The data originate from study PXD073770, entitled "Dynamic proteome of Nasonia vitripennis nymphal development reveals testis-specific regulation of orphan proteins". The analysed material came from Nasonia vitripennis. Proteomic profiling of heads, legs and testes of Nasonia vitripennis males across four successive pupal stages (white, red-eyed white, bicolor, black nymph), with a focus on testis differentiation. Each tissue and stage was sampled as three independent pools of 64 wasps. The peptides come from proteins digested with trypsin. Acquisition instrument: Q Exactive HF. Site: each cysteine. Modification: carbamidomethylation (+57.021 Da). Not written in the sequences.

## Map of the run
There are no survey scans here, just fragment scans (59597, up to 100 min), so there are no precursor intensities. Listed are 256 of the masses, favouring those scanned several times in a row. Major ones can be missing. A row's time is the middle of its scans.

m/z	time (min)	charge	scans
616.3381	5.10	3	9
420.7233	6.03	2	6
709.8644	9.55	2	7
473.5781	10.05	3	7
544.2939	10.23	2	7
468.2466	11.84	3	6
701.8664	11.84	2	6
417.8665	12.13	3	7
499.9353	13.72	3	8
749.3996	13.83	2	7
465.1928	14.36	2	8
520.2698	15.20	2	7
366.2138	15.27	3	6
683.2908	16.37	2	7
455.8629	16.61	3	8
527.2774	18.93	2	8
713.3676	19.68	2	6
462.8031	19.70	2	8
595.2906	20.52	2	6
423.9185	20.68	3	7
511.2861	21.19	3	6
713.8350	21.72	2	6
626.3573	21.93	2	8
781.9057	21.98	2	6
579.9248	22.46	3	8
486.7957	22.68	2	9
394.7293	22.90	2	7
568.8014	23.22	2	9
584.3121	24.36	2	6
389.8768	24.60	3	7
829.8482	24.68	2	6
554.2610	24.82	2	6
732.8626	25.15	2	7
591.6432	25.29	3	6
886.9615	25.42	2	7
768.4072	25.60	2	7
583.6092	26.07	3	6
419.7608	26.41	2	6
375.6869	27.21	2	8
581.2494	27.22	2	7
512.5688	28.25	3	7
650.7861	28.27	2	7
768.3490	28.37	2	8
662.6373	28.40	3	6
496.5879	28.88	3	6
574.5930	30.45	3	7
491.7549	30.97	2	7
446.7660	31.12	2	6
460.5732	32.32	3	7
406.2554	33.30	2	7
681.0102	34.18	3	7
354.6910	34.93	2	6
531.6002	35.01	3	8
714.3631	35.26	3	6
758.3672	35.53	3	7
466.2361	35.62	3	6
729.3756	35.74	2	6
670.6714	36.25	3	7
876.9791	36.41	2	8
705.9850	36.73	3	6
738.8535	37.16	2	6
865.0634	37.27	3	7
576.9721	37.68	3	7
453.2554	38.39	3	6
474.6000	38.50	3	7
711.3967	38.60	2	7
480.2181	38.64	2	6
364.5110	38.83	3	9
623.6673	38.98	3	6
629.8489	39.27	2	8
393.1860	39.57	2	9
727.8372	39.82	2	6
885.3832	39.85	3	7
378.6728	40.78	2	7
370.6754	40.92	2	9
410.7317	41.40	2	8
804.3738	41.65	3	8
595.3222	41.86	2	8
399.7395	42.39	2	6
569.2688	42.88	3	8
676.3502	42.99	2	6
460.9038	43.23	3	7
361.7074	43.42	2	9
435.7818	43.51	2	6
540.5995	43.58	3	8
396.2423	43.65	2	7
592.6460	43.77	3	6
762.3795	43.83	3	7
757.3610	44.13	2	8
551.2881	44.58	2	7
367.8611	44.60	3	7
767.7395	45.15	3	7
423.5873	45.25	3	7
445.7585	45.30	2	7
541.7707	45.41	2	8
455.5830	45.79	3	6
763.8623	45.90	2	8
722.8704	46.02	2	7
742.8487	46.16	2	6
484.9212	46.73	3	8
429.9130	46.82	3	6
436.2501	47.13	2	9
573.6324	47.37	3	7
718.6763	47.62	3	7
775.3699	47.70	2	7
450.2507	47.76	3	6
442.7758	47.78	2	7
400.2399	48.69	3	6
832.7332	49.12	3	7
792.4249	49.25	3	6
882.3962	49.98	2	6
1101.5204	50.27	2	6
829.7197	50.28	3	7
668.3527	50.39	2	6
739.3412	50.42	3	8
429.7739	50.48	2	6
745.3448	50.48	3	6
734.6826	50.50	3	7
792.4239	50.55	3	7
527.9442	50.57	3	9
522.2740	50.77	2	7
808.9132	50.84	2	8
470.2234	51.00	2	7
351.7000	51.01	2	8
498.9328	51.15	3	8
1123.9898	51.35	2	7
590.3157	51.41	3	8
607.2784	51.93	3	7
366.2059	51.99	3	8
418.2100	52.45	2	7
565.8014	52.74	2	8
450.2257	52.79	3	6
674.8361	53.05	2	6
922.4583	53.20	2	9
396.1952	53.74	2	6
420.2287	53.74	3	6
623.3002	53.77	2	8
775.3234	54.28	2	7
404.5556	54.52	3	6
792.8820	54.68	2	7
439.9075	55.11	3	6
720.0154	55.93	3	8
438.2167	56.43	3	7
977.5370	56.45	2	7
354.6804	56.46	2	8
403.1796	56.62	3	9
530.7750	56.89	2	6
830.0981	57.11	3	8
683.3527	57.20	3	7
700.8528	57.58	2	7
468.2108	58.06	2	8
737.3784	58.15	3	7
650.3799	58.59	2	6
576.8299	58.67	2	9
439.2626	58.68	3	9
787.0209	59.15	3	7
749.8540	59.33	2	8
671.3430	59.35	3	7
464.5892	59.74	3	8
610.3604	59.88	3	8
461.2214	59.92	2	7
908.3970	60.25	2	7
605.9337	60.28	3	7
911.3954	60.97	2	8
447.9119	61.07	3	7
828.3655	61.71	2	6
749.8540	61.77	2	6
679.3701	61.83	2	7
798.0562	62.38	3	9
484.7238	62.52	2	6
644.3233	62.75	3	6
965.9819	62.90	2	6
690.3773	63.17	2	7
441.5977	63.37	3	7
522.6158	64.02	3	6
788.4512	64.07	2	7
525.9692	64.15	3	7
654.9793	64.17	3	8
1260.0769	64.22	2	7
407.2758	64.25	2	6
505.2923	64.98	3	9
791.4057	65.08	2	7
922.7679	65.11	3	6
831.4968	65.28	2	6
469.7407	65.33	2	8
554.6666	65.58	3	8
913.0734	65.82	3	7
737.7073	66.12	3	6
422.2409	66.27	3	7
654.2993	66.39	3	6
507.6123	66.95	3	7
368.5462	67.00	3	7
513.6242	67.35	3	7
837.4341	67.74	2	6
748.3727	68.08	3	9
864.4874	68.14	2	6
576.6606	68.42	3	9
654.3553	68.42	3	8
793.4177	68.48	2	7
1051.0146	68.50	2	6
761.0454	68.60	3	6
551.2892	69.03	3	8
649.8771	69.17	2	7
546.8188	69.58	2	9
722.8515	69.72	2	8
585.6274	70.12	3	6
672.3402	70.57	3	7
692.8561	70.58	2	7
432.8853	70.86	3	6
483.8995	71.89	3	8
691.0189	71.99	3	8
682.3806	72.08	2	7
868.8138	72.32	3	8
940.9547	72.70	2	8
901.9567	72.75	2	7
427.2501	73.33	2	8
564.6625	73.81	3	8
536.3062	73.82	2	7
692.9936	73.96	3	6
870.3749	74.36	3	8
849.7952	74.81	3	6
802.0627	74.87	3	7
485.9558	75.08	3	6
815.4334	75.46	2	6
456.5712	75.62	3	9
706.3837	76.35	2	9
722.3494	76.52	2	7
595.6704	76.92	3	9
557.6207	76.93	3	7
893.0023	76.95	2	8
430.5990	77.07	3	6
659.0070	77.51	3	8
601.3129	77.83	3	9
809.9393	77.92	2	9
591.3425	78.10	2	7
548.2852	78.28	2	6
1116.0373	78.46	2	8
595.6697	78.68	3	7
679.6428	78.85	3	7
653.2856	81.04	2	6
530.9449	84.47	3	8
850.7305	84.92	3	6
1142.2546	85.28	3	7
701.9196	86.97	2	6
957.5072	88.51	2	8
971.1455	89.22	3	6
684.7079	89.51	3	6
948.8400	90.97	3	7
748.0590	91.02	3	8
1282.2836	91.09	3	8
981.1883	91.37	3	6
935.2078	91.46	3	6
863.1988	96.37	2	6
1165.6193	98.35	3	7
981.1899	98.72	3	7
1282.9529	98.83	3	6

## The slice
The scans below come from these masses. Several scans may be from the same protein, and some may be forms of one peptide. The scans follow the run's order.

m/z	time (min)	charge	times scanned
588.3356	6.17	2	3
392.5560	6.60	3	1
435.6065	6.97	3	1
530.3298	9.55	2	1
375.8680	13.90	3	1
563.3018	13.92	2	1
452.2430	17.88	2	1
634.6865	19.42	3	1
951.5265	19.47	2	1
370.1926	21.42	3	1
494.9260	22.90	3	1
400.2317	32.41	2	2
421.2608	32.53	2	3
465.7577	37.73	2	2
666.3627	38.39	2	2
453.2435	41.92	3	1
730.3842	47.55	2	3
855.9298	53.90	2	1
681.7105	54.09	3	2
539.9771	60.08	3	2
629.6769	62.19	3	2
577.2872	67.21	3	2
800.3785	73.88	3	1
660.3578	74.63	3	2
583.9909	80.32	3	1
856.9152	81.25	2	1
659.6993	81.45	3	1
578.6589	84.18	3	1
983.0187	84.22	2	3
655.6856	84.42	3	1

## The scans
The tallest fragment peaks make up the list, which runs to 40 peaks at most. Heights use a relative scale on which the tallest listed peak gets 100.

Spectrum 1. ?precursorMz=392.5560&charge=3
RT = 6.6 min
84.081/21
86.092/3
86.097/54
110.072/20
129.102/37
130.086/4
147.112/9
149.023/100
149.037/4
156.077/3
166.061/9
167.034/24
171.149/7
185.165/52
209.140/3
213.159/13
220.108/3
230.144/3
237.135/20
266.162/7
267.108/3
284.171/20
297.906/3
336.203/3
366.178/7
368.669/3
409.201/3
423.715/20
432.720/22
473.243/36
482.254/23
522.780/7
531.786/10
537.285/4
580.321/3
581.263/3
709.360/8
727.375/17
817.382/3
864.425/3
Possible sequences:
1) LVVHEAKDHK: 0.99
From: T-complex protein 1 subunit theta (100116313, A0A7M7J578)
Fragment assignments: imm(L/I) (86.097), a_2 (185.165), y_1-H2O (129.102), y_8-H2O 2+ (473.243), y_8 2+ (482.254), y_7 2+ (432.720), imm(K-NH3) (84.081), y_2 (284.171), imm(H) (110.072), y_7-H2O 2+ (423.715), VH internal (237.135), y_6 (727.375), b_2 (213.159), y_9 2+ (531.786), y_1 (147.112), y_6-H2O (709.360), y_2-H2O (266.162), VHE internal (366.178), y_9-H2O 2+ (522.780), y_1-NH3 (130.086), VVH internal (336.203), VH-CO internal (209.140), y_7 (864.425), HE internal (267.108), y_5-H2O (580.321)

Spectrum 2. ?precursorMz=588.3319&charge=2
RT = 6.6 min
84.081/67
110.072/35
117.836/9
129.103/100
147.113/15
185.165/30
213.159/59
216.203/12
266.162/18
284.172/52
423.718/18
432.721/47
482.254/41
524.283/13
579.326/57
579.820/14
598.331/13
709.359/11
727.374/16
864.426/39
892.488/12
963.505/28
The same neutral mass as scan 1, at another charge and at about the same time. The peaks in common include scan 1's b_2, y_1, y_2, y_6, y_7, y_7 2+ and y_8 2+.
Possible sequences:
1) LVVHEAKDHK: 0.99
From: T-complex protein 1 subunit theta (100116313, A0A7M7J578)
Fragment assignments: y_1-H2O (129.103), imm(K-NH3) (84.081), b_2 (213.159), prec-H2O 2+ (579.326), y_2 (284.172), y_7 2+ (432.721), y_8 2+ (482.254), y_7 (864.426), imm(H) (110.072), a_2 (185.165), y_8 (963.505), y_7-H2O 2+ (423.718), y_2-H2O (266.162), y_6 (727.374), y_1 (147.113), prec-NH3 2+ (579.820), y_5 (598.331), b_8 (892.488), y_6-H2O (709.359)

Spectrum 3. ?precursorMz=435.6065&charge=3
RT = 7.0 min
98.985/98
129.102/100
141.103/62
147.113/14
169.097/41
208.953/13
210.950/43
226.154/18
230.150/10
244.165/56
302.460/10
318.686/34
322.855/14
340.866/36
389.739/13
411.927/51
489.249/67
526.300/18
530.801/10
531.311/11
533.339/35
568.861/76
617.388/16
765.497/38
Possible sequences:
1) APAATKPKAPKPK: 0.99
From: H15 domain-containing protein (100124021, A0A7M7T6L3)
Fragment assignments: y_1-H2O (129.102), y_11 2+ (568.861), a_2 (141.103), y_2 (244.165), y_12 3+ (411.927), b_2 (169.097), y_7 (765.497), y_10 2+ (533.339), y_2-H2O (226.154), y_12 2+ (617.388), y_1 (147.113)

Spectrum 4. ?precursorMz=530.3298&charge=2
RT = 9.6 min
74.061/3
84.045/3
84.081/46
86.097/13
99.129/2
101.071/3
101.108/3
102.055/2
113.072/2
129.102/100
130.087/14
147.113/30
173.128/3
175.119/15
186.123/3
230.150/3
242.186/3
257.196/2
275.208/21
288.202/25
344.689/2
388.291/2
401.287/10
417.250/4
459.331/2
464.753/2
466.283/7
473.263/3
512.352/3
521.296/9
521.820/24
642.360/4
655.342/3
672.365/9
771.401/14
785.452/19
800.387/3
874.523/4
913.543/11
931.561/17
Possible sequences:
1) KGSSLQAIKK: 0.99
From: H15 domain-containing protein (100124021, A0A7M7T6L3)
Fragment assignments: y_1-H2O (129.102), imm(K-NH3) (84.081), y_1 (147.113), prec-NH3 2+ (521.820), y_2 (275.208), b_8 (785.452), y_9 (931.561), y_1-NH3 (130.087), imm(L/I) (86.097), b_9 (913.543), b_7 (672.365), y_9 2+ (466.283), y_8 (874.523), b_2 (186.123), b_7-NH3 (655.342), a_1 (101.108), IK internal (242.186), imm(Q-NH3) (84.045), imm(Q) (101.071), y_4 (459.331), y_3 (388.291), y_2-H2O (257.196)

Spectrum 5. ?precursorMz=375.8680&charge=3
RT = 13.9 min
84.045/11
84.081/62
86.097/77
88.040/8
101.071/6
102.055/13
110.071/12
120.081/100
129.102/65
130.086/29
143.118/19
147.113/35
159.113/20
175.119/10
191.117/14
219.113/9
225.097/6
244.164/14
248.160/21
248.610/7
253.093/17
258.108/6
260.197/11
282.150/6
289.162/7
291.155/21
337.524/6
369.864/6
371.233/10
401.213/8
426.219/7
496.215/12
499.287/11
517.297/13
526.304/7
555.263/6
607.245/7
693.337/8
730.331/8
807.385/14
Possible sequences:
1) DHKDIEQIK: 0.99
From: T-complex protein 1 subunit theta (100116313, A0A7M7J578)
Fragment assignments: imm(L/I) (86.097), y_1-H2O (129.102), imm(K-NH3) (84.081), y_1 (147.113), y_1-NH3 (130.086), b_2 (253.093), imm(E) (102.055), y_4 (517.297), b_4 (496.215), imm(H) (110.071), y_4-H2O (499.287), y_2 (260.197), imm(E-H2O) (84.045), y_3-NH3 (371.233), a_1 (88.040), b_4 2+ (248.610), y_8 3+ (337.524), a_2 (225.097), imm(Q) (101.071), prec-H2O 3+ (369.864)

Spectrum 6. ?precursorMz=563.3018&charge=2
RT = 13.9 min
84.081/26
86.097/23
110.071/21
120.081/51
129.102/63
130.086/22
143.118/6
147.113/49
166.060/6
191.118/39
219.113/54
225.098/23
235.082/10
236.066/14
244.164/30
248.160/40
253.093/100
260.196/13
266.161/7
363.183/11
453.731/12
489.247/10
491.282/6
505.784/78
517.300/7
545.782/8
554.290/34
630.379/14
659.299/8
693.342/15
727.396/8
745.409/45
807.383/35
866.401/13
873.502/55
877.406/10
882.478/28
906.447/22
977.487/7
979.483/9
The same neutral mass as scan 5, at another charge and at about the same time. Recurring here: that scan's b_2, y_1, y_2 and y_4.
Possible sequences:
1) DHKDIEQIK: 0.90
From: T-complex protein 1 subunit theta (100116313, A0A7M7J578)
Fragment assignments: b_2 (253.093), y_8 2+ (505.784), y_1-H2O (129.102), y_7 (873.502), y_1 (147.113), y_6 (745.409), prec-H2O 2+ (554.290), imm(K-NH3) (84.081), imm(L/I) (86.097), a_2 (225.098), y_1-NH3 (130.086), imm(H) (110.071), y_5 (630.379), y_2 (260.196), b_7 (866.401), b_2-H2O (235.082), b_8 (979.483), y_6-H2O (727.396), y_4 (517.300), HK internal (266.161)
Likely interfering peptide: FAVNSDKDTK, charge 2, m/z 562.78; its peaks: b_2 (219.113), y_2 (248.160), y_4 (491.282), y_6 (693.342), y_7 (807.383), b_8 (877.406), y_8 (906.447), y_9 (977.487)

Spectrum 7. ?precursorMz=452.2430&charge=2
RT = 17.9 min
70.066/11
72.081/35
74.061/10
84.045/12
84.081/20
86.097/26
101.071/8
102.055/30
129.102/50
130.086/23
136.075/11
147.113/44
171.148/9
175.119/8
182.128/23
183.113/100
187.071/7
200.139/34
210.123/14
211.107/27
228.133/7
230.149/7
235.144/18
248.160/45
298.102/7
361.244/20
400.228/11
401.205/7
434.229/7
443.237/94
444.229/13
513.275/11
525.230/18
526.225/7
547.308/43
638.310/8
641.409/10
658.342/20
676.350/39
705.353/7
Possible sequences:
1) QVEGELTK: 0.99
From: T-complex protein 1 subunit theta (100116313, A0A7M7J578)
Fragment assignments: prec-H2O 2+ (443.237), y_1-H2O (129.102), y_2 (248.160), y_1 (147.113), y_5 (547.308), y_6 (676.350), imm(V) (72.081), a_2 (200.139), imm(E) (102.055), b_2-NH3 (211.107), imm(L/I) (86.097), y_1-NH3 (130.086), imm(K-NH3) (84.081), y_6-H2O (658.342), y_3 (361.244), b_5-H2O (525.230), b_2-H2O (210.123), imm(E-H2O) (84.045), imm(T) (74.061), b_6-H2O (638.310), a_1 (101.071), b_2 (228.133), EG internal (187.071), GELT internal (401.205), y_2-H2O (230.149)

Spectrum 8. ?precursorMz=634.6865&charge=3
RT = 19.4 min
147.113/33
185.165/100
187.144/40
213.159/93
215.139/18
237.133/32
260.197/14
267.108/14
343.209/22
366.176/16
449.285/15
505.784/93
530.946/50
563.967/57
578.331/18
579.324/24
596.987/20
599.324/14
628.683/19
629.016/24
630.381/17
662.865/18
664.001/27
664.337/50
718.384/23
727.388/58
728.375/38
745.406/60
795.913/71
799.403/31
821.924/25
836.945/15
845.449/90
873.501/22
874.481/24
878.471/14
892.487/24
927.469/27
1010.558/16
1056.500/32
Relative to scan 2, the neutral mass is about 726.39 Da heavier. Recurring here: that scan's b_2, b_8 and y_1. Moved by the same mass, divided by the ion's charge: that scan's y_2 to 1010.558 (y_8 here), y_7 2+ to 795.913 (y_13 2+ here), y_8 2+ to 845.449 (y_14 2+ here).
Possible sequences:
1) LVVHEAKDHKDIEQIK: 0.99
From: T-complex protein 1 subunit theta (100116313, A0A7M7J578)
Fragment assignments: a_2 (185.165), y_8 2+ (505.784), b_2 (213.159), y_14 2+ (845.449), y_13 2+ (795.913), y_6 (745.406), y_12 2+ (727.388), y_14 3+ (563.967), y_13 3+ (530.946), y_6-NH3 (728.375), y_1 (147.113), VH internal (237.133), b_14 2+ (821.924), b_8 (892.487), b_10 2+ (579.324), prec-NH3 3+ (629.016), b_8-H2O (874.481), y_12-H2O 2+ (718.384), y_7 (873.501), y_15 3+ (596.987), prec-H2O 3+ (628.683), y_11 2+ (662.865), b_5 (578.331), y_5 (630.381), VHE internal (366.176), y_8 (1010.558), b_4 (449.285), y_2 (260.197), HE internal (267.108), b_15 2+ (878.471)

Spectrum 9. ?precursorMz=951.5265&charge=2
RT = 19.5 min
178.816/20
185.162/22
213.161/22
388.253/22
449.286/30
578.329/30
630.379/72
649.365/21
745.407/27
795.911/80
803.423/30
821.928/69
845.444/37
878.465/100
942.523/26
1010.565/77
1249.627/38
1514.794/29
The same neutral mass as scan 8, in a different charge state and at about the same time. The peaks in common include scan 8's b_5, b_14 2+, b_15 2+, y_5, y_6, y_8, y_13 2+ and y_14 2+.
Possible sequences:
1) LVVHEAKDHKDIEQIK: 0.99
From: T-complex protein 1 subunit theta (100116313, A0A7M7J578)
Fragment assignments: b_15 2+ (878.465), y_13 2+ (795.911), y_8 (1010.565), y_5 (630.379), b_14 2+ (821.928), y_14 2+ (845.444), b_4 (449.286), b_5 (578.329), b_13 (1514.794), y_6 (745.407), prec-H2O 2+ (942.523), y_3 (388.253), b_2 (213.161), a_2 (185.162), b_6 (649.365)

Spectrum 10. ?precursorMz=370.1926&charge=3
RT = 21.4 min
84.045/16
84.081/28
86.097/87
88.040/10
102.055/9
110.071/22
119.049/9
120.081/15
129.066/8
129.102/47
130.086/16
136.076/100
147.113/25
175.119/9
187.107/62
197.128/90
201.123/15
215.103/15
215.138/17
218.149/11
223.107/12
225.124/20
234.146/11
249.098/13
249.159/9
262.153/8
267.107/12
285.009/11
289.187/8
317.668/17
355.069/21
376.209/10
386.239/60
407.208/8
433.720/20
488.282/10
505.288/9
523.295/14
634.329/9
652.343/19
Possible sequences:
1) ELDVEHPAAK: 0.99
From: T-complex protein 1 subunit theta (100116313, A0A7M7J578)
Fragment assignments: imm(L/I) (86.097), DV-CO internal (187.107), y_4 (386.239), y_1-H2O (129.102), imm(K-NH3) (84.081), y_1 (147.113), imm(H) (110.071), b_2-H2O (225.124), y_8 2+ (433.720), y_6 (652.343), y_6-H2O 2+ (317.668), a_2 (215.138), imm(E-H2O) (84.045), y_1-NH3 (130.086), y_2-NH3 (201.123), DV internal (215.103), y_5 (523.295), EH-H2O internal (249.098), EH internal (267.107), y_2 (218.149), y_7 2+ (376.209), imm(D) (88.040), y_6-H2O (634.329), a_1 (102.055), y_5 2+ (262.153), y_3 (289.187)

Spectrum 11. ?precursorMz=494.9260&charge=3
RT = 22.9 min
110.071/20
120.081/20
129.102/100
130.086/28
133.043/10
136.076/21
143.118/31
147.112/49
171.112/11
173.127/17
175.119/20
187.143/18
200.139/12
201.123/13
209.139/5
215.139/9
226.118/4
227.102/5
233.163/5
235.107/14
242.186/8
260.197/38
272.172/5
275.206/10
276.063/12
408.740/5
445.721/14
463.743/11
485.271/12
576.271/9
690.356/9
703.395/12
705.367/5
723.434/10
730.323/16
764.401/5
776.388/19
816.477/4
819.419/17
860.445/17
Possible sequences:
1) CDIDKQSTFIKK: 0.90
From: a variant or close relative of H15 domain-containing protein (100124021, A0A7M7T6L3)
Fragment assignments: y_1-H2O (129.102), y_1 (147.112), y_1-NH3 (130.086), imm(F) (120.081), b_2 (276.063), IDKQ internal (485.271), y_2 (275.206), y_6 (723.434), a_1 (133.043)

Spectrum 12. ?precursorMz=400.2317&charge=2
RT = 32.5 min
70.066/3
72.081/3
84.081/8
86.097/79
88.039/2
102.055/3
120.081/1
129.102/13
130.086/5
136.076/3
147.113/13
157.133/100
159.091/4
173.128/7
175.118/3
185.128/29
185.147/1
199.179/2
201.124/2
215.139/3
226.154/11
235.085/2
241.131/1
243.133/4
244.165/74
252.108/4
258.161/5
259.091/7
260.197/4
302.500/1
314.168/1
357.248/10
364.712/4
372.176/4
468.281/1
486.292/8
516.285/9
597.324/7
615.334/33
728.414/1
Possible sequences:
1) ALEELPK: 0.99
From: T-complex protein 1 subunit theta (100116313, A0A7M7J578)
Fragment assignments: a_2 (157.133), imm(L/I) (86.097), y_2 (244.165), y_5 (615.334), b_2 (185.128), y_1 (147.113), y_1-H2O (129.102), y_2-H2O (226.154), y_3 (357.248), imm(K-NH3) (84.081), y_4 (486.292), y_5-H2O (597.324), EE internal (259.091), y_1-NH3 (130.086), LE internal (243.133), y_6 2+ (364.712), LEE internal (372.176), imm(E) (102.055), LE-CO internal (215.139), imm(P) (70.066), y_4-H2O (468.281), b_3 (314.168), y_6 (728.414)

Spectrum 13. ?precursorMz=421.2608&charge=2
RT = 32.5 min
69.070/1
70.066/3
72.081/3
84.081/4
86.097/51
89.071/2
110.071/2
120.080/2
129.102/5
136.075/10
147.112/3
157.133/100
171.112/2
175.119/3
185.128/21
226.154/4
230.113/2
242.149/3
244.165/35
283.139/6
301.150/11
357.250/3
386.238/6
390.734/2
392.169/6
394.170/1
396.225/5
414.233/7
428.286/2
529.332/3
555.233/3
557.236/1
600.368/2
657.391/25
Possible sequences:
1) AIGATALPK: 0.99
From: T-complex protein 1 subunit theta (100116313, A0A7M7J578)
Fragment assignments: a_2 (157.133), imm(L/I) (86.097), y_2 (244.165), y_7 (657.391), b_2 (185.128), GATA internal (301.150), b_5 (414.233), a_5 (386.238), b_5-H2O (396.225), y_1-H2O (129.102), y_2-H2O (226.154), imm(K-NH3) (84.081), b_3 (242.149), y_5 (529.332), y_1 (147.112), imm(P) (70.066), y_3 (357.250), y_6 (600.368), IG internal (171.112), y_4 (428.286), GAT internal (230.113)

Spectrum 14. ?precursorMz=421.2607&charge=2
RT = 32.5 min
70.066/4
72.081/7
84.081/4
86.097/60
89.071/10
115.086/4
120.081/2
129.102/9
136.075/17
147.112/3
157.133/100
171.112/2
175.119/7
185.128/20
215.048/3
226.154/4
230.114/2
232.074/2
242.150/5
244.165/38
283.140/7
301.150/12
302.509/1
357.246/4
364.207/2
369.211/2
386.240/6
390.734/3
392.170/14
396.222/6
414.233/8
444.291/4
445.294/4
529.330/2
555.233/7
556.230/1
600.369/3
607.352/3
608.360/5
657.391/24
The same precursor as scan 13 and at about the same time. Shared peaks include that scan's b_3, b_5, y_1, y_2, y_3, y_5, y_6 and y_7.
Possible sequences:
1) AIGATALPK: 0.99
From: T-complex protein 1 subunit theta (100116313, A0A7M7J578)
Fragment assignments: a_2 (157.133), imm(L/I) (86.097), y_2 (244.165), y_7 (657.391), b_2 (185.128), GATA internal (301.150), y_1-H2O (129.102), b_5 (414.233), a_5 (386.240), b_5-H2O (396.222), b_3 (242.150), imm(P) (70.066), imm(K-NH3) (84.081), y_2-H2O (226.154), y_3 (357.246), y_1 (147.112), y_6 (600.369), y_5 (529.330), GAT internal (230.114), IG internal (171.112)

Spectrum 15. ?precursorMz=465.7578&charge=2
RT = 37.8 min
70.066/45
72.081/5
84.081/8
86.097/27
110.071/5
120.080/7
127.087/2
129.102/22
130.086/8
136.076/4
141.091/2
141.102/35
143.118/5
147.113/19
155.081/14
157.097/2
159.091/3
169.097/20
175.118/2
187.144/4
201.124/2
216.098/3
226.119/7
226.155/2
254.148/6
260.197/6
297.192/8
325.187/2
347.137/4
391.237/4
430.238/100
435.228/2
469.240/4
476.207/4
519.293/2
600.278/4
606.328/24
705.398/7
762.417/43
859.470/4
Possible sequences:
1) APGVSQMLK: 0.99
From: T-complex protein 1 subunit theta (100116313, A0A7M7J578)
Fragment assignments: y_8 2+ (430.238), imm(P) (70.066), y_7 (762.417), a_2 (141.102), imm(L/I) (86.097), y_5 (606.328), y_1-H2O (129.102), b_2 (169.097), y_1 (147.113), PG internal (155.081), imm(K-NH3) (84.081), y_1-NH3 (130.086), a_4 (297.192), b_3 (226.119), y_6 (705.398), y_2 (260.197), PGV internal (254.148), imm(V) (72.081), y_3 (391.237), PGVSQM internal (600.278), SQM internal (347.137), PGVSQ internal (469.240), y_8 (859.470), SQ internal (216.098), b_4 (325.187), y_4 (519.293), GV internal (157.097), PG-CO internal (127.087)

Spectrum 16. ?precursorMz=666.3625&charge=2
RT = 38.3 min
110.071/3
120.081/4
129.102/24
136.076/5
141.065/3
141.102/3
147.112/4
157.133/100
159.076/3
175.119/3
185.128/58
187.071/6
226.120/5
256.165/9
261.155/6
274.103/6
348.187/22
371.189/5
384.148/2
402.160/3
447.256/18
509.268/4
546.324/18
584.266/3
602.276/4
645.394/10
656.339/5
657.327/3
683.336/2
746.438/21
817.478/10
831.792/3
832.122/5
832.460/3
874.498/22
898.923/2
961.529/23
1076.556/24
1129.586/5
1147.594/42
Possible sequences:
1) AIADSGATVVVSGGK: 0.99
From: T-complex protein 1 subunit theta (100116313, A0A7M7J578)
Fragment assignments: a_2 (157.133), b_2 (185.128), y_13 (1147.594), y_1-H2O (129.102), y_12 (1076.556), y_11 (961.529), y_4 (348.187), y_10 (874.498), y_8 (746.438), y_5 (447.256), y_6 (546.324), y_7 (645.394), y_9 (817.478), b_3 (256.165), ADS internal (274.103), AD internal (187.071), y_3 (261.155), y_13-H2O (1129.586), b_4 (371.189), y_1 (147.112), AD-CO internal (159.076)

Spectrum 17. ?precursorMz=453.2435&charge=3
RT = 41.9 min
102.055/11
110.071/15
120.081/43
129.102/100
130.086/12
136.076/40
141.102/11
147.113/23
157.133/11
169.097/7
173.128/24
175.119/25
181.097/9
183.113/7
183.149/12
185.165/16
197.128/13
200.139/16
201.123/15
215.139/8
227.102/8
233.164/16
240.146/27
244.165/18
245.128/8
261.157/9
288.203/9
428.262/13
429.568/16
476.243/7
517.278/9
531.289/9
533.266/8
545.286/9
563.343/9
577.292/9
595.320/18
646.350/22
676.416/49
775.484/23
Possible sequences:
1) APGVSQMLKDGVR: 0.90
From: T-complex protein 1 subunit theta (100116313, A0A7M7J578)
Fragment assignments: y_1 (175.119), y_11 2+ (595.320), y_12 3+ (429.568), a_2 (141.102), y_9 2+ (517.278), b_2 (169.097)

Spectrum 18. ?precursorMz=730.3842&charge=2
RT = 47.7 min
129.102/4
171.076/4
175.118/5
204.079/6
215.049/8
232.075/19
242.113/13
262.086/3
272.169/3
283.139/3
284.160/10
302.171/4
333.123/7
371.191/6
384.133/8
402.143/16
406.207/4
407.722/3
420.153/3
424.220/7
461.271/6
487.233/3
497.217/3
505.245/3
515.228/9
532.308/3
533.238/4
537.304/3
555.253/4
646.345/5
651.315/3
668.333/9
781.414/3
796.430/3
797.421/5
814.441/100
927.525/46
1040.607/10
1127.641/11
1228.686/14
Possible sequences:
1) ACTSILPANASNIK: 0.99
From: T-complex protein 1 subunit theta (100116313, A0A7M7J578)
Fragment assignments: y_8 (814.441), y_9 (927.525), b_2 (232.075), b_4-H2O (402.143), y_12 (1228.686), y_11 (1127.641), TSI-H2O internal (284.160), y_10 (1040.607), b_5-H2O (515.228), b_3 (333.123), y_4 (461.271), a_2 (204.079), y_8-NH3 (797.421), y_6 (646.345), b_5 (533.238), PANASN internal (555.253), TSI internal (302.171), y_1-H2O (129.102), a_5 (505.245), y_5 (532.308), b_4 (420.153), y_8 2+ (407.722), y_8-H2O (796.430), PAN internal (283.139), CT internal (262.086)

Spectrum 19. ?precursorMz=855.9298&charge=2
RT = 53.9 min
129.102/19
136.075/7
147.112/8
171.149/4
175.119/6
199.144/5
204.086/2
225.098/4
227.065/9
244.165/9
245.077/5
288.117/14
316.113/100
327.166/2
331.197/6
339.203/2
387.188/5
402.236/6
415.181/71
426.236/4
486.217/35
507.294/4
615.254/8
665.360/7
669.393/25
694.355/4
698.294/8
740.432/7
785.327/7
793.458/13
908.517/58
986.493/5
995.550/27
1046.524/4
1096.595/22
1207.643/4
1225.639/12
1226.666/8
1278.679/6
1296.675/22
Possible sequences:
1) [Acetyl]-SDAVAETSPAAPAVASPK: 0.99
From: a variant or close relative of H15 domain-containing protein (100124021, A0A7M7T6L3)
Fragment assignments: b_3 (316.113), b_4 (415.181), y_10 (908.517), b_5 (486.217), y_11 (995.550), y_7 (669.393), y_12 (1096.595), y_14 (1296.675), y_1-H2O (129.102), a_3 (288.117), y_9-H2O (793.458), y_13 (1225.639), y_2 (244.165), b_2-H2O (227.065), b_7-H2O (698.294), y_1 (147.112), b_6 (615.254), y_8 (740.432), b_8-H2O (785.327), y_3 (331.197), y_4 (402.236), b_2 (245.077), a_4 (387.188), PAAPAV internal (507.294), PAVAS internal (426.236), SPAA internal (327.166), APAV internal (339.203)

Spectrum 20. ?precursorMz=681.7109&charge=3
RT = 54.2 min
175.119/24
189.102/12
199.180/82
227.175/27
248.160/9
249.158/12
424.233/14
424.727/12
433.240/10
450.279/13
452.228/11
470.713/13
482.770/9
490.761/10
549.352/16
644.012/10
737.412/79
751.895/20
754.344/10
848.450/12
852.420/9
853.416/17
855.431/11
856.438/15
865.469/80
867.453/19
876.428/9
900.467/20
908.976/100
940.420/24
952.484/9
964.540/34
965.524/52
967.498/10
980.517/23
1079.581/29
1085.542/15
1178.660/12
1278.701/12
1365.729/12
Possible sequences:
1) ILGSGLHSSQVVQGMVFKR: 0.99
From: T-complex protein 1 subunit theta (100116313, A0A7M7J578)
Fragment assignments: y_17 2+ (908.976), a_2 (199.180), y_7 (865.469), y_6 (737.412), y_18 2+ (965.524), y_8 (964.540), b_11 (1079.581), b_2 (227.175), y_1 (175.119), b_10 (980.517), y_13 2+ (751.895), y_17-NH3 2+ (900.467), y_4 (549.352), y_3 (450.279), y_7-NH3 (848.450), b_12 (1178.660), y_12 (1365.729), y_7-NH3 2+ (424.727), y_11 (1278.701), b_10 2+ (490.761), y_18 3+ (644.012), y_7 2+ (433.240), y_8 2+ (482.770)

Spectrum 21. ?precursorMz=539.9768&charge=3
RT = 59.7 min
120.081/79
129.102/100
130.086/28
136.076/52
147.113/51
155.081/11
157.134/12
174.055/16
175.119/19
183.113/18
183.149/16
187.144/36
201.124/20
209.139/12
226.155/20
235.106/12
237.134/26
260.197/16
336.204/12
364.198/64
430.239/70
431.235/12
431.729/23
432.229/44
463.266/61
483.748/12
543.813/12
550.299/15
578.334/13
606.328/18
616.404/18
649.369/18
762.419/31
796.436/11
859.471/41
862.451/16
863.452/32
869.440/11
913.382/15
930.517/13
Compared with scan 15, the neutral mass is about 687.41 Da heavier. Shared peaks include that scan's y_1, y_2, y_5, y_7, y_8 and y_8 2+.
Possible sequences:
1) [Acetyl]-ALHVPKAPGVSQMLK: 0.99
From: T-complex protein 1 subunit theta (100116313, A0A7M7J578)
Fragment assignments: y_1-H2O (129.102), y_8 2+ (430.239), b_3 (364.198), b_4 (463.266), y_1 (147.113), y_8 (859.471), y_7 (762.419), y_1-NH3 (130.086), y_5 (606.328), y_2 (260.197), y_11 2+ (578.334), a_3 (336.204)

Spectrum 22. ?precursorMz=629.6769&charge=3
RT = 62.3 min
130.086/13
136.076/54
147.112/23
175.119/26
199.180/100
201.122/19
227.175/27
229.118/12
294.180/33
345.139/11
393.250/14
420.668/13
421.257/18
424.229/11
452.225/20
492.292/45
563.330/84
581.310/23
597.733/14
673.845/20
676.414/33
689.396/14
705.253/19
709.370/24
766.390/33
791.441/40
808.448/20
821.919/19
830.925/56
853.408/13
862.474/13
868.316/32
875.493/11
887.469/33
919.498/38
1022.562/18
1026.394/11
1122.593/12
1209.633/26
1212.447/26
Relative to scan 20, the neutral mass is about 156.10 Da lighter. Shared peaks include scan 20's b_2. Moved by the same mass: scan 20's y_3 to 294.180 (y_2 here), y_4 to 393.250 (y_3 here), y_6 to 581.310 (y_5 here), y_7 to 709.370 (y_6 here), y_11 to 1122.593 (y_10 here).
Possible sequences:
1) ILGSGLHSSQVVQGMVFK: 0.99
From: T-complex protein 1 subunit theta (100116313, A0A7M7J578)
Fragment assignments: a_2 (199.180), y_16 2+ (830.925), y_17 2+ (887.469), y_2 (294.180), b_2 (227.175), y_11 (1209.633), y_6 (709.370), y_5 (581.310), y_1 (147.112), y_12 2+ (673.845), y_16-H2O 2+ (821.919), y_3 (393.250), y_1-NH3 (130.086), y_10 (1122.593)
Likely interfering peptide: SDRCEGYTGADLAAFVR, charge 3, m/z 629.96; its peaks: y_1 (175.119), y_3 (421.257), y_4 (492.292), y_5 (563.330), y_6 (676.414), y_7 (791.441), y_8 (862.474), y_9 (919.498), b_9 (1026.394)

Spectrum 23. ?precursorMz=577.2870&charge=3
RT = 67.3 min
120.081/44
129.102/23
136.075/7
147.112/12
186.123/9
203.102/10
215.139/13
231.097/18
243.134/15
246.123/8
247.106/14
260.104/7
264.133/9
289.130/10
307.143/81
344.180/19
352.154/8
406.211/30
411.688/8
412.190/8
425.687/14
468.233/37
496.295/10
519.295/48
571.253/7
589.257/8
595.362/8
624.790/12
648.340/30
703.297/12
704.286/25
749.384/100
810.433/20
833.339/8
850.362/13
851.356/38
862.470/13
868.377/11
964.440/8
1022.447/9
Possible sequences:
1) QYGKEDFITELVCK: 0.99
From: T-complex protein 1 subunit theta (100116313, A0A7M7J578)
Fragment assignments: y_6 (749.384), y_2 (307.143), y_4 (519.295), imm(F) (120.081), b_7-NH3 (851.356), y_3 (406.211), y_5 (648.340), b_6-NH3 (704.286), y_1-H2O (129.102), ITE internal (344.180), TE internal (231.097), EL internal (243.134), b_7-H2O 2+ (425.687), IT internal (215.139), y_7 (862.470), b_6-H2O (703.297), y_1 (147.112), b_7 (868.377), TE-CO internal (203.102), y_2-H2O (289.130), a_2 (264.133), GK internal (186.123), b_8-NH3 (964.440), b_6-H2O 2+ (352.154), b_5-NH3 (589.257), VC internal (260.104), imm(Y) (136.075)

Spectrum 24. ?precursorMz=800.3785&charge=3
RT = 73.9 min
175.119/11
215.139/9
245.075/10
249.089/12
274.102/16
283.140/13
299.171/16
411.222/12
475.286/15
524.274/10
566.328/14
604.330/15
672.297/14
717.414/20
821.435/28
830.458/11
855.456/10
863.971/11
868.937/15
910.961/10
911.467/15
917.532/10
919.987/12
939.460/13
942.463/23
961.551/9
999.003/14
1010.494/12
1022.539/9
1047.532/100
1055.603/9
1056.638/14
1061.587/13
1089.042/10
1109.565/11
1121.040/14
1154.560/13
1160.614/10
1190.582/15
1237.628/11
Possible sequences:
1) SADELM[Oxidation]NFSRGEESLLESQIK: 0.90
From: T-complex protein 1 subunit theta (100116313, A0A7M7J578)
Fragment assignments: y_16 2+ (942.463), y_6 (717.414), b_3 (274.102), y_15 2+ (868.937), y_4 (475.286), y_5 (604.330), y_17 2+ (999.003), y_19 2+ (1121.040), y_8 (917.532), y_19-CH4SO 2+ (1089.042)
Likely interfering peptide: M[Oxidation]EPGQLPGLLGQIPEPNANHLR, charge 3, m/z 799.75; its peaks: y_1 (175.119), b_6 (672.297), y_7 (821.435), b_9 (939.460), y_9 (1047.532), b_11 (1109.565), y_10 (1160.614), b_12 (1237.628)

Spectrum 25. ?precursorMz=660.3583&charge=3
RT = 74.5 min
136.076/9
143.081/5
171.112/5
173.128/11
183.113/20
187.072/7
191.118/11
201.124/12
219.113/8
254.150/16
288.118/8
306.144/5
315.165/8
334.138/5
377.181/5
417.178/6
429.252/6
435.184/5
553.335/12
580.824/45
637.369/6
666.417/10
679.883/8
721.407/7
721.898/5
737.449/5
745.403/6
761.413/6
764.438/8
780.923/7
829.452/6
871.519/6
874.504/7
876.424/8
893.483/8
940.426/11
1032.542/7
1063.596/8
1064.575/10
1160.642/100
Possible sequences:
1) ISAFADTIPGLEQYAVRK: 0.90
From: T-complex protein 1 subunit theta (100116313, A0A7M7J578)
Fragment assignments: y_10 (1160.642), y_10 2+ (580.824), b_2-H2O (183.113), b_3-H2O (254.150), b_2 (201.124), a_2 (173.128), AF-CO internal (191.118), imm(Y) (136.076), y_9 (1063.596), ADT internal (288.118), y_6 (764.438), AF internal (219.113), y_7 (893.483), y_14 2+ (780.923), AD internal (187.072), y_13 2+ (745.403), y_11 2+ (637.369), SAF internal (306.144), FADT internal (435.184), GL internal (171.112), FAD internal (334.138), SAFA internal (377.181)

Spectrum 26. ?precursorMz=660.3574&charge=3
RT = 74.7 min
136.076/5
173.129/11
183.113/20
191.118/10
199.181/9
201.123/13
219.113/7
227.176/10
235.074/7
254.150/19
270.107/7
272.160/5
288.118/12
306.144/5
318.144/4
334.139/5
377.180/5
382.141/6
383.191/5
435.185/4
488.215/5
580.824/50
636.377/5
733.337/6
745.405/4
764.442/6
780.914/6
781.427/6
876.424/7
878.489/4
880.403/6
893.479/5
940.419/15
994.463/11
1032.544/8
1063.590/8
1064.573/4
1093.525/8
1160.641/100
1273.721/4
The same precursor as scan 25 and at about the same time. The peaks in common include scan 25's b_2, y_6, y_7, y_9, y_10, y_10 2+, y_13 2+ and y_14 2+.
Possible sequences:
1) ISAFADTIPGLEQYAVRK: 0.99
From: T-complex protein 1 subunit theta (100116313, A0A7M7J578)
Fragment assignments: y_10 (1160.641), y_10 2+ (580.824), b_2-H2O (183.113), b_3-H2O (254.150), b_2 (201.123), ADT internal (288.118), a_2 (173.129), AF-CO internal (191.118), y_9 (1063.590), AF internal (219.113), ADT-H2O internal (270.107), y_14 2+ (780.914), y_6 (764.442), y_7 (893.479), SAF internal (306.144), imm(Y) (136.076), y_5 (636.377), FAD internal (334.139), b_3 (272.160), SAFA internal (377.180), y_13 2+ (745.405), FADT internal (435.185), y_11 (1273.721)

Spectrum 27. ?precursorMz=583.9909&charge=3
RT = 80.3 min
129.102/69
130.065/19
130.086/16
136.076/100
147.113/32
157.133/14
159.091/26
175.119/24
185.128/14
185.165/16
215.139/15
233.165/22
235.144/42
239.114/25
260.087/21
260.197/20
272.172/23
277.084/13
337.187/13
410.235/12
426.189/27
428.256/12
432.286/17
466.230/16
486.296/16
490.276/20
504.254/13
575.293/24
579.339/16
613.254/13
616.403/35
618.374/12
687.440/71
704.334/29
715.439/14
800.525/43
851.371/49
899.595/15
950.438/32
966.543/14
Possible sequences:
1) THPPAAEM[Oxidation]VLAAITALK: 0.99
From: H15 domain-containing protein (100124021, A0A7M7T6L3)
Fragment assignments: y_7 (687.440), y_1-H2O (129.102), b_8 (851.371), y_8 (800.525), y_6 (616.403), y_1 (147.113), b_9 (950.438), b_7 (704.334), b_8 2+ (426.189), b_2 (239.114), b_6 (575.293), y_2 (260.197), y_4 (432.286), PPAAE internal (466.230), y_1-NH3 (130.086), IT internal (215.139), y_9 (899.595), LA-CO internal (157.133), LA internal (185.128), PPAA internal (337.187), EM[Oxidation] internal (277.084), b_5 (504.254)

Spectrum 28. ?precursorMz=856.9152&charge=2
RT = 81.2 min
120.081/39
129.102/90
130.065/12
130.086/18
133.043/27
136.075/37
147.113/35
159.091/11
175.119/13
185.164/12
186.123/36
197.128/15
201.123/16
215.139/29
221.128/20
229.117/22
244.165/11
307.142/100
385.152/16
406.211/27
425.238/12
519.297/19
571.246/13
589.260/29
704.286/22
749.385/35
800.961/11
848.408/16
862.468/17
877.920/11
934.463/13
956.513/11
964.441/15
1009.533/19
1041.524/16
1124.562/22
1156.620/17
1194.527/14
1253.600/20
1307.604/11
Relative to scan 23, the neutral mass is about 17.02 Da lighter. Recurring here: that scan's y_1, y_2, y_3, y_4, y_6 and y_7.
Possible sequences:
1) [Gln->pyro-Glu]-QYGKEDFITELVCK: 0.99
From: T-complex protein 1 subunit theta (100116313, A0A7M7J578)
Fragment assignments: y_2 (307.142), y_1-H2O (129.102), imm(F) (120.081), imm(Y) (136.075), GK internal (186.123), y_1 (147.113), y_6 (749.385), IT internal (215.139), b_5 (589.260), imm(C(cam)) (133.043), y_3 (406.211), b_6 (704.286), y_9 (1124.562), y_10 (1253.600), y_8 (1009.533), y_4 (519.297), y_1-NH3 (130.086), y_7 (862.468), b_8 (964.441), IT-H2O internal (197.128), b_10 (1194.527), b_5-H2O (571.246), b_11 (1307.604)

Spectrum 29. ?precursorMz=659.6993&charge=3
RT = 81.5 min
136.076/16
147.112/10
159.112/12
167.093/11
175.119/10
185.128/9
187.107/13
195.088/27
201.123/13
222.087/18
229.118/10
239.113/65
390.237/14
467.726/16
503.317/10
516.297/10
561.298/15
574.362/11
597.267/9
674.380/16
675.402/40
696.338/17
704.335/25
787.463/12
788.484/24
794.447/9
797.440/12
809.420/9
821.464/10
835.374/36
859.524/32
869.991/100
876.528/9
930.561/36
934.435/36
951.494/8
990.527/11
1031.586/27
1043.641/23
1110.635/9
Relative to scan 27, the neutral mass is about 227.13 Da heavier. The peaks in common include that scan's b_2, b_7 and y_1.
Possible sequences:
1) THPPAAEMVLAAITALKDK: 0.99
From: H15 domain-containing protein (100124021, A0A7M7T6L3)
Fragment assignments: y_17 2+ (869.991), b_2 (239.113), y_6 (675.402), y_9 (930.561), b_8 (835.374), b_9 (934.435), y_8 (859.524), b_7 (704.335), y_7 (788.484), y_10 (1043.641), b_9 2+ (467.726), y_3 (390.237), y_3-NH3 2+ (187.107), y_16 2+ (821.464), y_1 (147.112), y_4 (503.317), PPAAEM internal (597.267), LA internal (185.128)

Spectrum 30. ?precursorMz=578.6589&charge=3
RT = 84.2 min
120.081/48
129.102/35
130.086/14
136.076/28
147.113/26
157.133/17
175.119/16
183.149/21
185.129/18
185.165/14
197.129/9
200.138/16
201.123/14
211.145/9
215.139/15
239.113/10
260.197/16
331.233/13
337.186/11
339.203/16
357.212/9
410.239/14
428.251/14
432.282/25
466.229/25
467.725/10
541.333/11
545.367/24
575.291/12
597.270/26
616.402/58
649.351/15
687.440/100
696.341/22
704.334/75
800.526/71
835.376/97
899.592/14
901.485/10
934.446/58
Against scan 27, this peptide measures about 16.00 Da lighter. The peaks in common include scan 27's b_7, y_1, y_2, y_4, y_6, y_7, y_8 and y_9. Shifted by that mass: that scan's b_8 to 835.376, b_9 to 934.446.
Possible sequences:
1) THPPAAEMVLAAITALK: 0.99
From: H15 domain-containing protein (100124021, A0A7M7T6L3)
Fragment assignments: y_7 (687.440), b_8 (835.376), b_7 (704.334), y_8 (800.526), y_6 (616.402), b_9 (934.446), y_1-H2O (129.102), y_1 (147.113), PPAAEM internal (597.270), PPAAE internal (466.229), y_4 (432.282), y_5 (545.367), LA internal (185.129), LA-CO internal (157.133), y_2 (260.197), IT internal (215.139), y_1-NH3 (130.086), y_9 (899.592), y_3 (331.233), b_6 (575.291), PPAA internal (337.186), b_2 (239.113), b_9 2+ (467.725), AAIT internal (357.212), IT-H2O internal (197.129)

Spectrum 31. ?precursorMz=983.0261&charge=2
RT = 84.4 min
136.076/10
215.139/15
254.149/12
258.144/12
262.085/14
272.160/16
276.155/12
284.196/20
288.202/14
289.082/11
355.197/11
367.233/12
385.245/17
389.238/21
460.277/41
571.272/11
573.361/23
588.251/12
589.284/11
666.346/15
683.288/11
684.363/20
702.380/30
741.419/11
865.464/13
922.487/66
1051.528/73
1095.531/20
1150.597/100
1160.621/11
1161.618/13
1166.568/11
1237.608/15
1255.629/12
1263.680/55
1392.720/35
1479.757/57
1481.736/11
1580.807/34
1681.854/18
Possible sequences:
1) LGITTSEIVEGYEIALEK: 0.99
From: T-complex protein 1 subunit theta (100116313, A0A7M7J578)
Fragment assignments: y_10 (1150.597), y_9 (1051.528), y_8 (922.487), y_13 (1479.757), y_11 (1263.680), y_4 (460.277), y_12 (1392.720), y_14 (1580.807), y_5 (573.361), y_3 (389.238), b_7-H2O (684.363), b_3 (284.196), y_15 (1681.854), b_4 (385.245), GIT internal (272.160), IT internal (215.139), y_7 (865.464), GIT-H2O internal (254.149), y_2 (276.155), y_2-H2O (258.144), b_4-H2O (367.233), imm(Y) (136.076)

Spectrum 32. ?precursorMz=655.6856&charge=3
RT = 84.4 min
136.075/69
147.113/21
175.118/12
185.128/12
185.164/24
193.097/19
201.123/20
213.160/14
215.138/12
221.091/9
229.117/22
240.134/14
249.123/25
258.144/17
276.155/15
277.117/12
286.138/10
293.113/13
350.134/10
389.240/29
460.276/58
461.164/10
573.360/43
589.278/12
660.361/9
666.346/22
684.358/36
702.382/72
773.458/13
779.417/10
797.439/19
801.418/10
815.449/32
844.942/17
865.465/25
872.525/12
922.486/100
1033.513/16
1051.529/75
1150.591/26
The same neutral mass as scan 31, at another charge and at about the same time. Recurring here: that scan's y_2, y_3, y_4, y_5, y_7, y_8, y_9 and y_10.
Possible sequences:
1) LGITTSEIVEGYEIALEK: 0.99
From: T-complex protein 1 subunit theta (100116313, A0A7M7J578)
Fragment assignments: y_8 (922.486), y_9 (1051.529), imm(Y) (136.075), y_4 (460.276), y_5 (573.360), b_7-H2O (684.358), b_8 (815.449), y_3 (389.240), y_10 (1150.591), y_7 (865.465), IV-CO internal (185.164), VE internal (229.117), y_1 (147.113), VE-CO internal (201.123), GY-CO internal (193.097), b_8-H2O (797.439), y_2-H2O (258.144), y_9-H2O (1033.513), y_2 (276.155), IV internal (213.160), YE internal (293.113), IA internal (185.128), IT internal (215.138), VEG internal (286.138), EGY internal (350.134), GY internal (221.091)

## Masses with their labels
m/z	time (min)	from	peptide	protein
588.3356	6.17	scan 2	LVVHEAKDHK	T-complex protein 1 subunit theta (A0A7M7J578)
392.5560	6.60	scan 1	LVVHEAKDHK	T-complex protein 1 subunit theta (A0A7M7J578)
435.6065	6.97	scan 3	APAATKPKAPKPK	H15 domain-containing protein (A0A7M7T6L3)
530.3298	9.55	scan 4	KGSSLQAIKK	H15 domain-containing protein (A0A7M7T6L3)
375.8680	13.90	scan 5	DHKDIEQIK	T-complex protein 1 subunit theta (A0A7M7J578)
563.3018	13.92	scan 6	DHKDIEQIK	T-complex protein 1 subunit theta (A0A7M7J578)
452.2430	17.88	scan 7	QVEGELTK	T-complex protein 1 subunit theta (A0A7M7J578)
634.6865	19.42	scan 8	LVVHEAKDHKDIEQIK	T-complex protein 1 subunit theta (A0A7M7J578)
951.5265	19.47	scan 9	LVVHEAKDHKDIEQIK	T-complex protein 1 subunit theta (A0A7M7J578)
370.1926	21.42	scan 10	ELDVEHPAAK	T-complex protein 1 subunit theta (A0A7M7J578)
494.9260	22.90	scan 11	CDIDKQSTFIKK	a variant or close relative of H15 domain-containing protein (A0A7M7T6L3)
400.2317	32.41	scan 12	ALEELPK	T-complex protein 1 subunit theta (A0A7M7J578)
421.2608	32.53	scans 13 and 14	AIGATALPK	T-complex protein 1 subunit theta (A0A7M7J578)
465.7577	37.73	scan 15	APGVSQMLK	T-complex protein 1 subunit theta (A0A7M7J578)
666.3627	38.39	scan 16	AIADSGATVVVSGGK	T-complex protein 1 subunit theta (A0A7M7J578)
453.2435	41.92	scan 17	APGVSQMLKDGVR	T-complex protein 1 subunit theta (A0A7M7J578)
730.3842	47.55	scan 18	ACTSILPANASNIK	T-complex protein 1 subunit theta (A0A7M7J578)
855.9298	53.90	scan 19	[Acetyl]-SDAVAETSPAAPAVASPK	a variant or close relative of H15 domain-containing protein (A0A7M7T6L3)
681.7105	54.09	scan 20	ILGSGLHSSQVVQGMVFKR	T-complex protein 1 subunit theta (A0A7M7J578)
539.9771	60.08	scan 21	[Acetyl]-ALHVPKAPGVSQMLK	T-complex protein 1 subunit theta (A0A7M7J578)
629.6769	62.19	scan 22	ILGSGLHSSQVVQGMVFK	T-complex protein 1 subunit theta (A0A7M7J578)
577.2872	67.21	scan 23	QYGKEDFITELVCK	T-complex protein 1 subunit theta (A0A7M7J578)
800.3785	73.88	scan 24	SADELM[Oxidation]NFSRGEESLLESQIK	T-complex protein 1 subunit theta (A0A7M7J578)
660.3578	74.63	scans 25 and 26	ISAFADTIPGLEQYAVRK	T-complex protein 1 subunit theta (A0A7M7J578)
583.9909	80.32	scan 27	THPPAAEM[Oxidation]VLAAITALK	H15 domain-containing protein (A0A7M7T6L3)
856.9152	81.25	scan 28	[Gln->pyro-Glu]-QYGKEDFITELVCK	T-complex protein 1 subunit theta (A0A7M7J578)
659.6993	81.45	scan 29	THPPAAEMVLAAITALKDK	H15 domain-containing protein (A0A7M7T6L3)
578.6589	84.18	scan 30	THPPAAEMVLAAITALK	H15 domain-containing protein (A0A7M7T6L3)
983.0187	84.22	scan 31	LGITTSEIVEGYEIALEK	T-complex protein 1 subunit theta (A0A7M7J578)
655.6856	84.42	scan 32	LGITTSEIVEGYEIALEK	T-complex protein 1 subunit theta (A0A7M7J578)

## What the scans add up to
- Scans 1, 2, 5, 6, 7, 8, 9, 10, 12, 13, 14, 15, 16, 17, 18, 20, 21, 22, 23, 24, 25, 26, 28, 31 and 32: 18 peptides of T-complex protein 1 subunit theta (100116313, A0A7M7J578). These scans cover residues 2-20, 75-84, 121-161, 172-199, 212-238, 266-301, 332-340 and 428-445 of its 552 residues.
- Scans 3, 4, 11, 19, 27, 29 and 30: 6 peptides of H15 domain-containing protein (100124021, A0A7M7T6L3) or of its close relatives.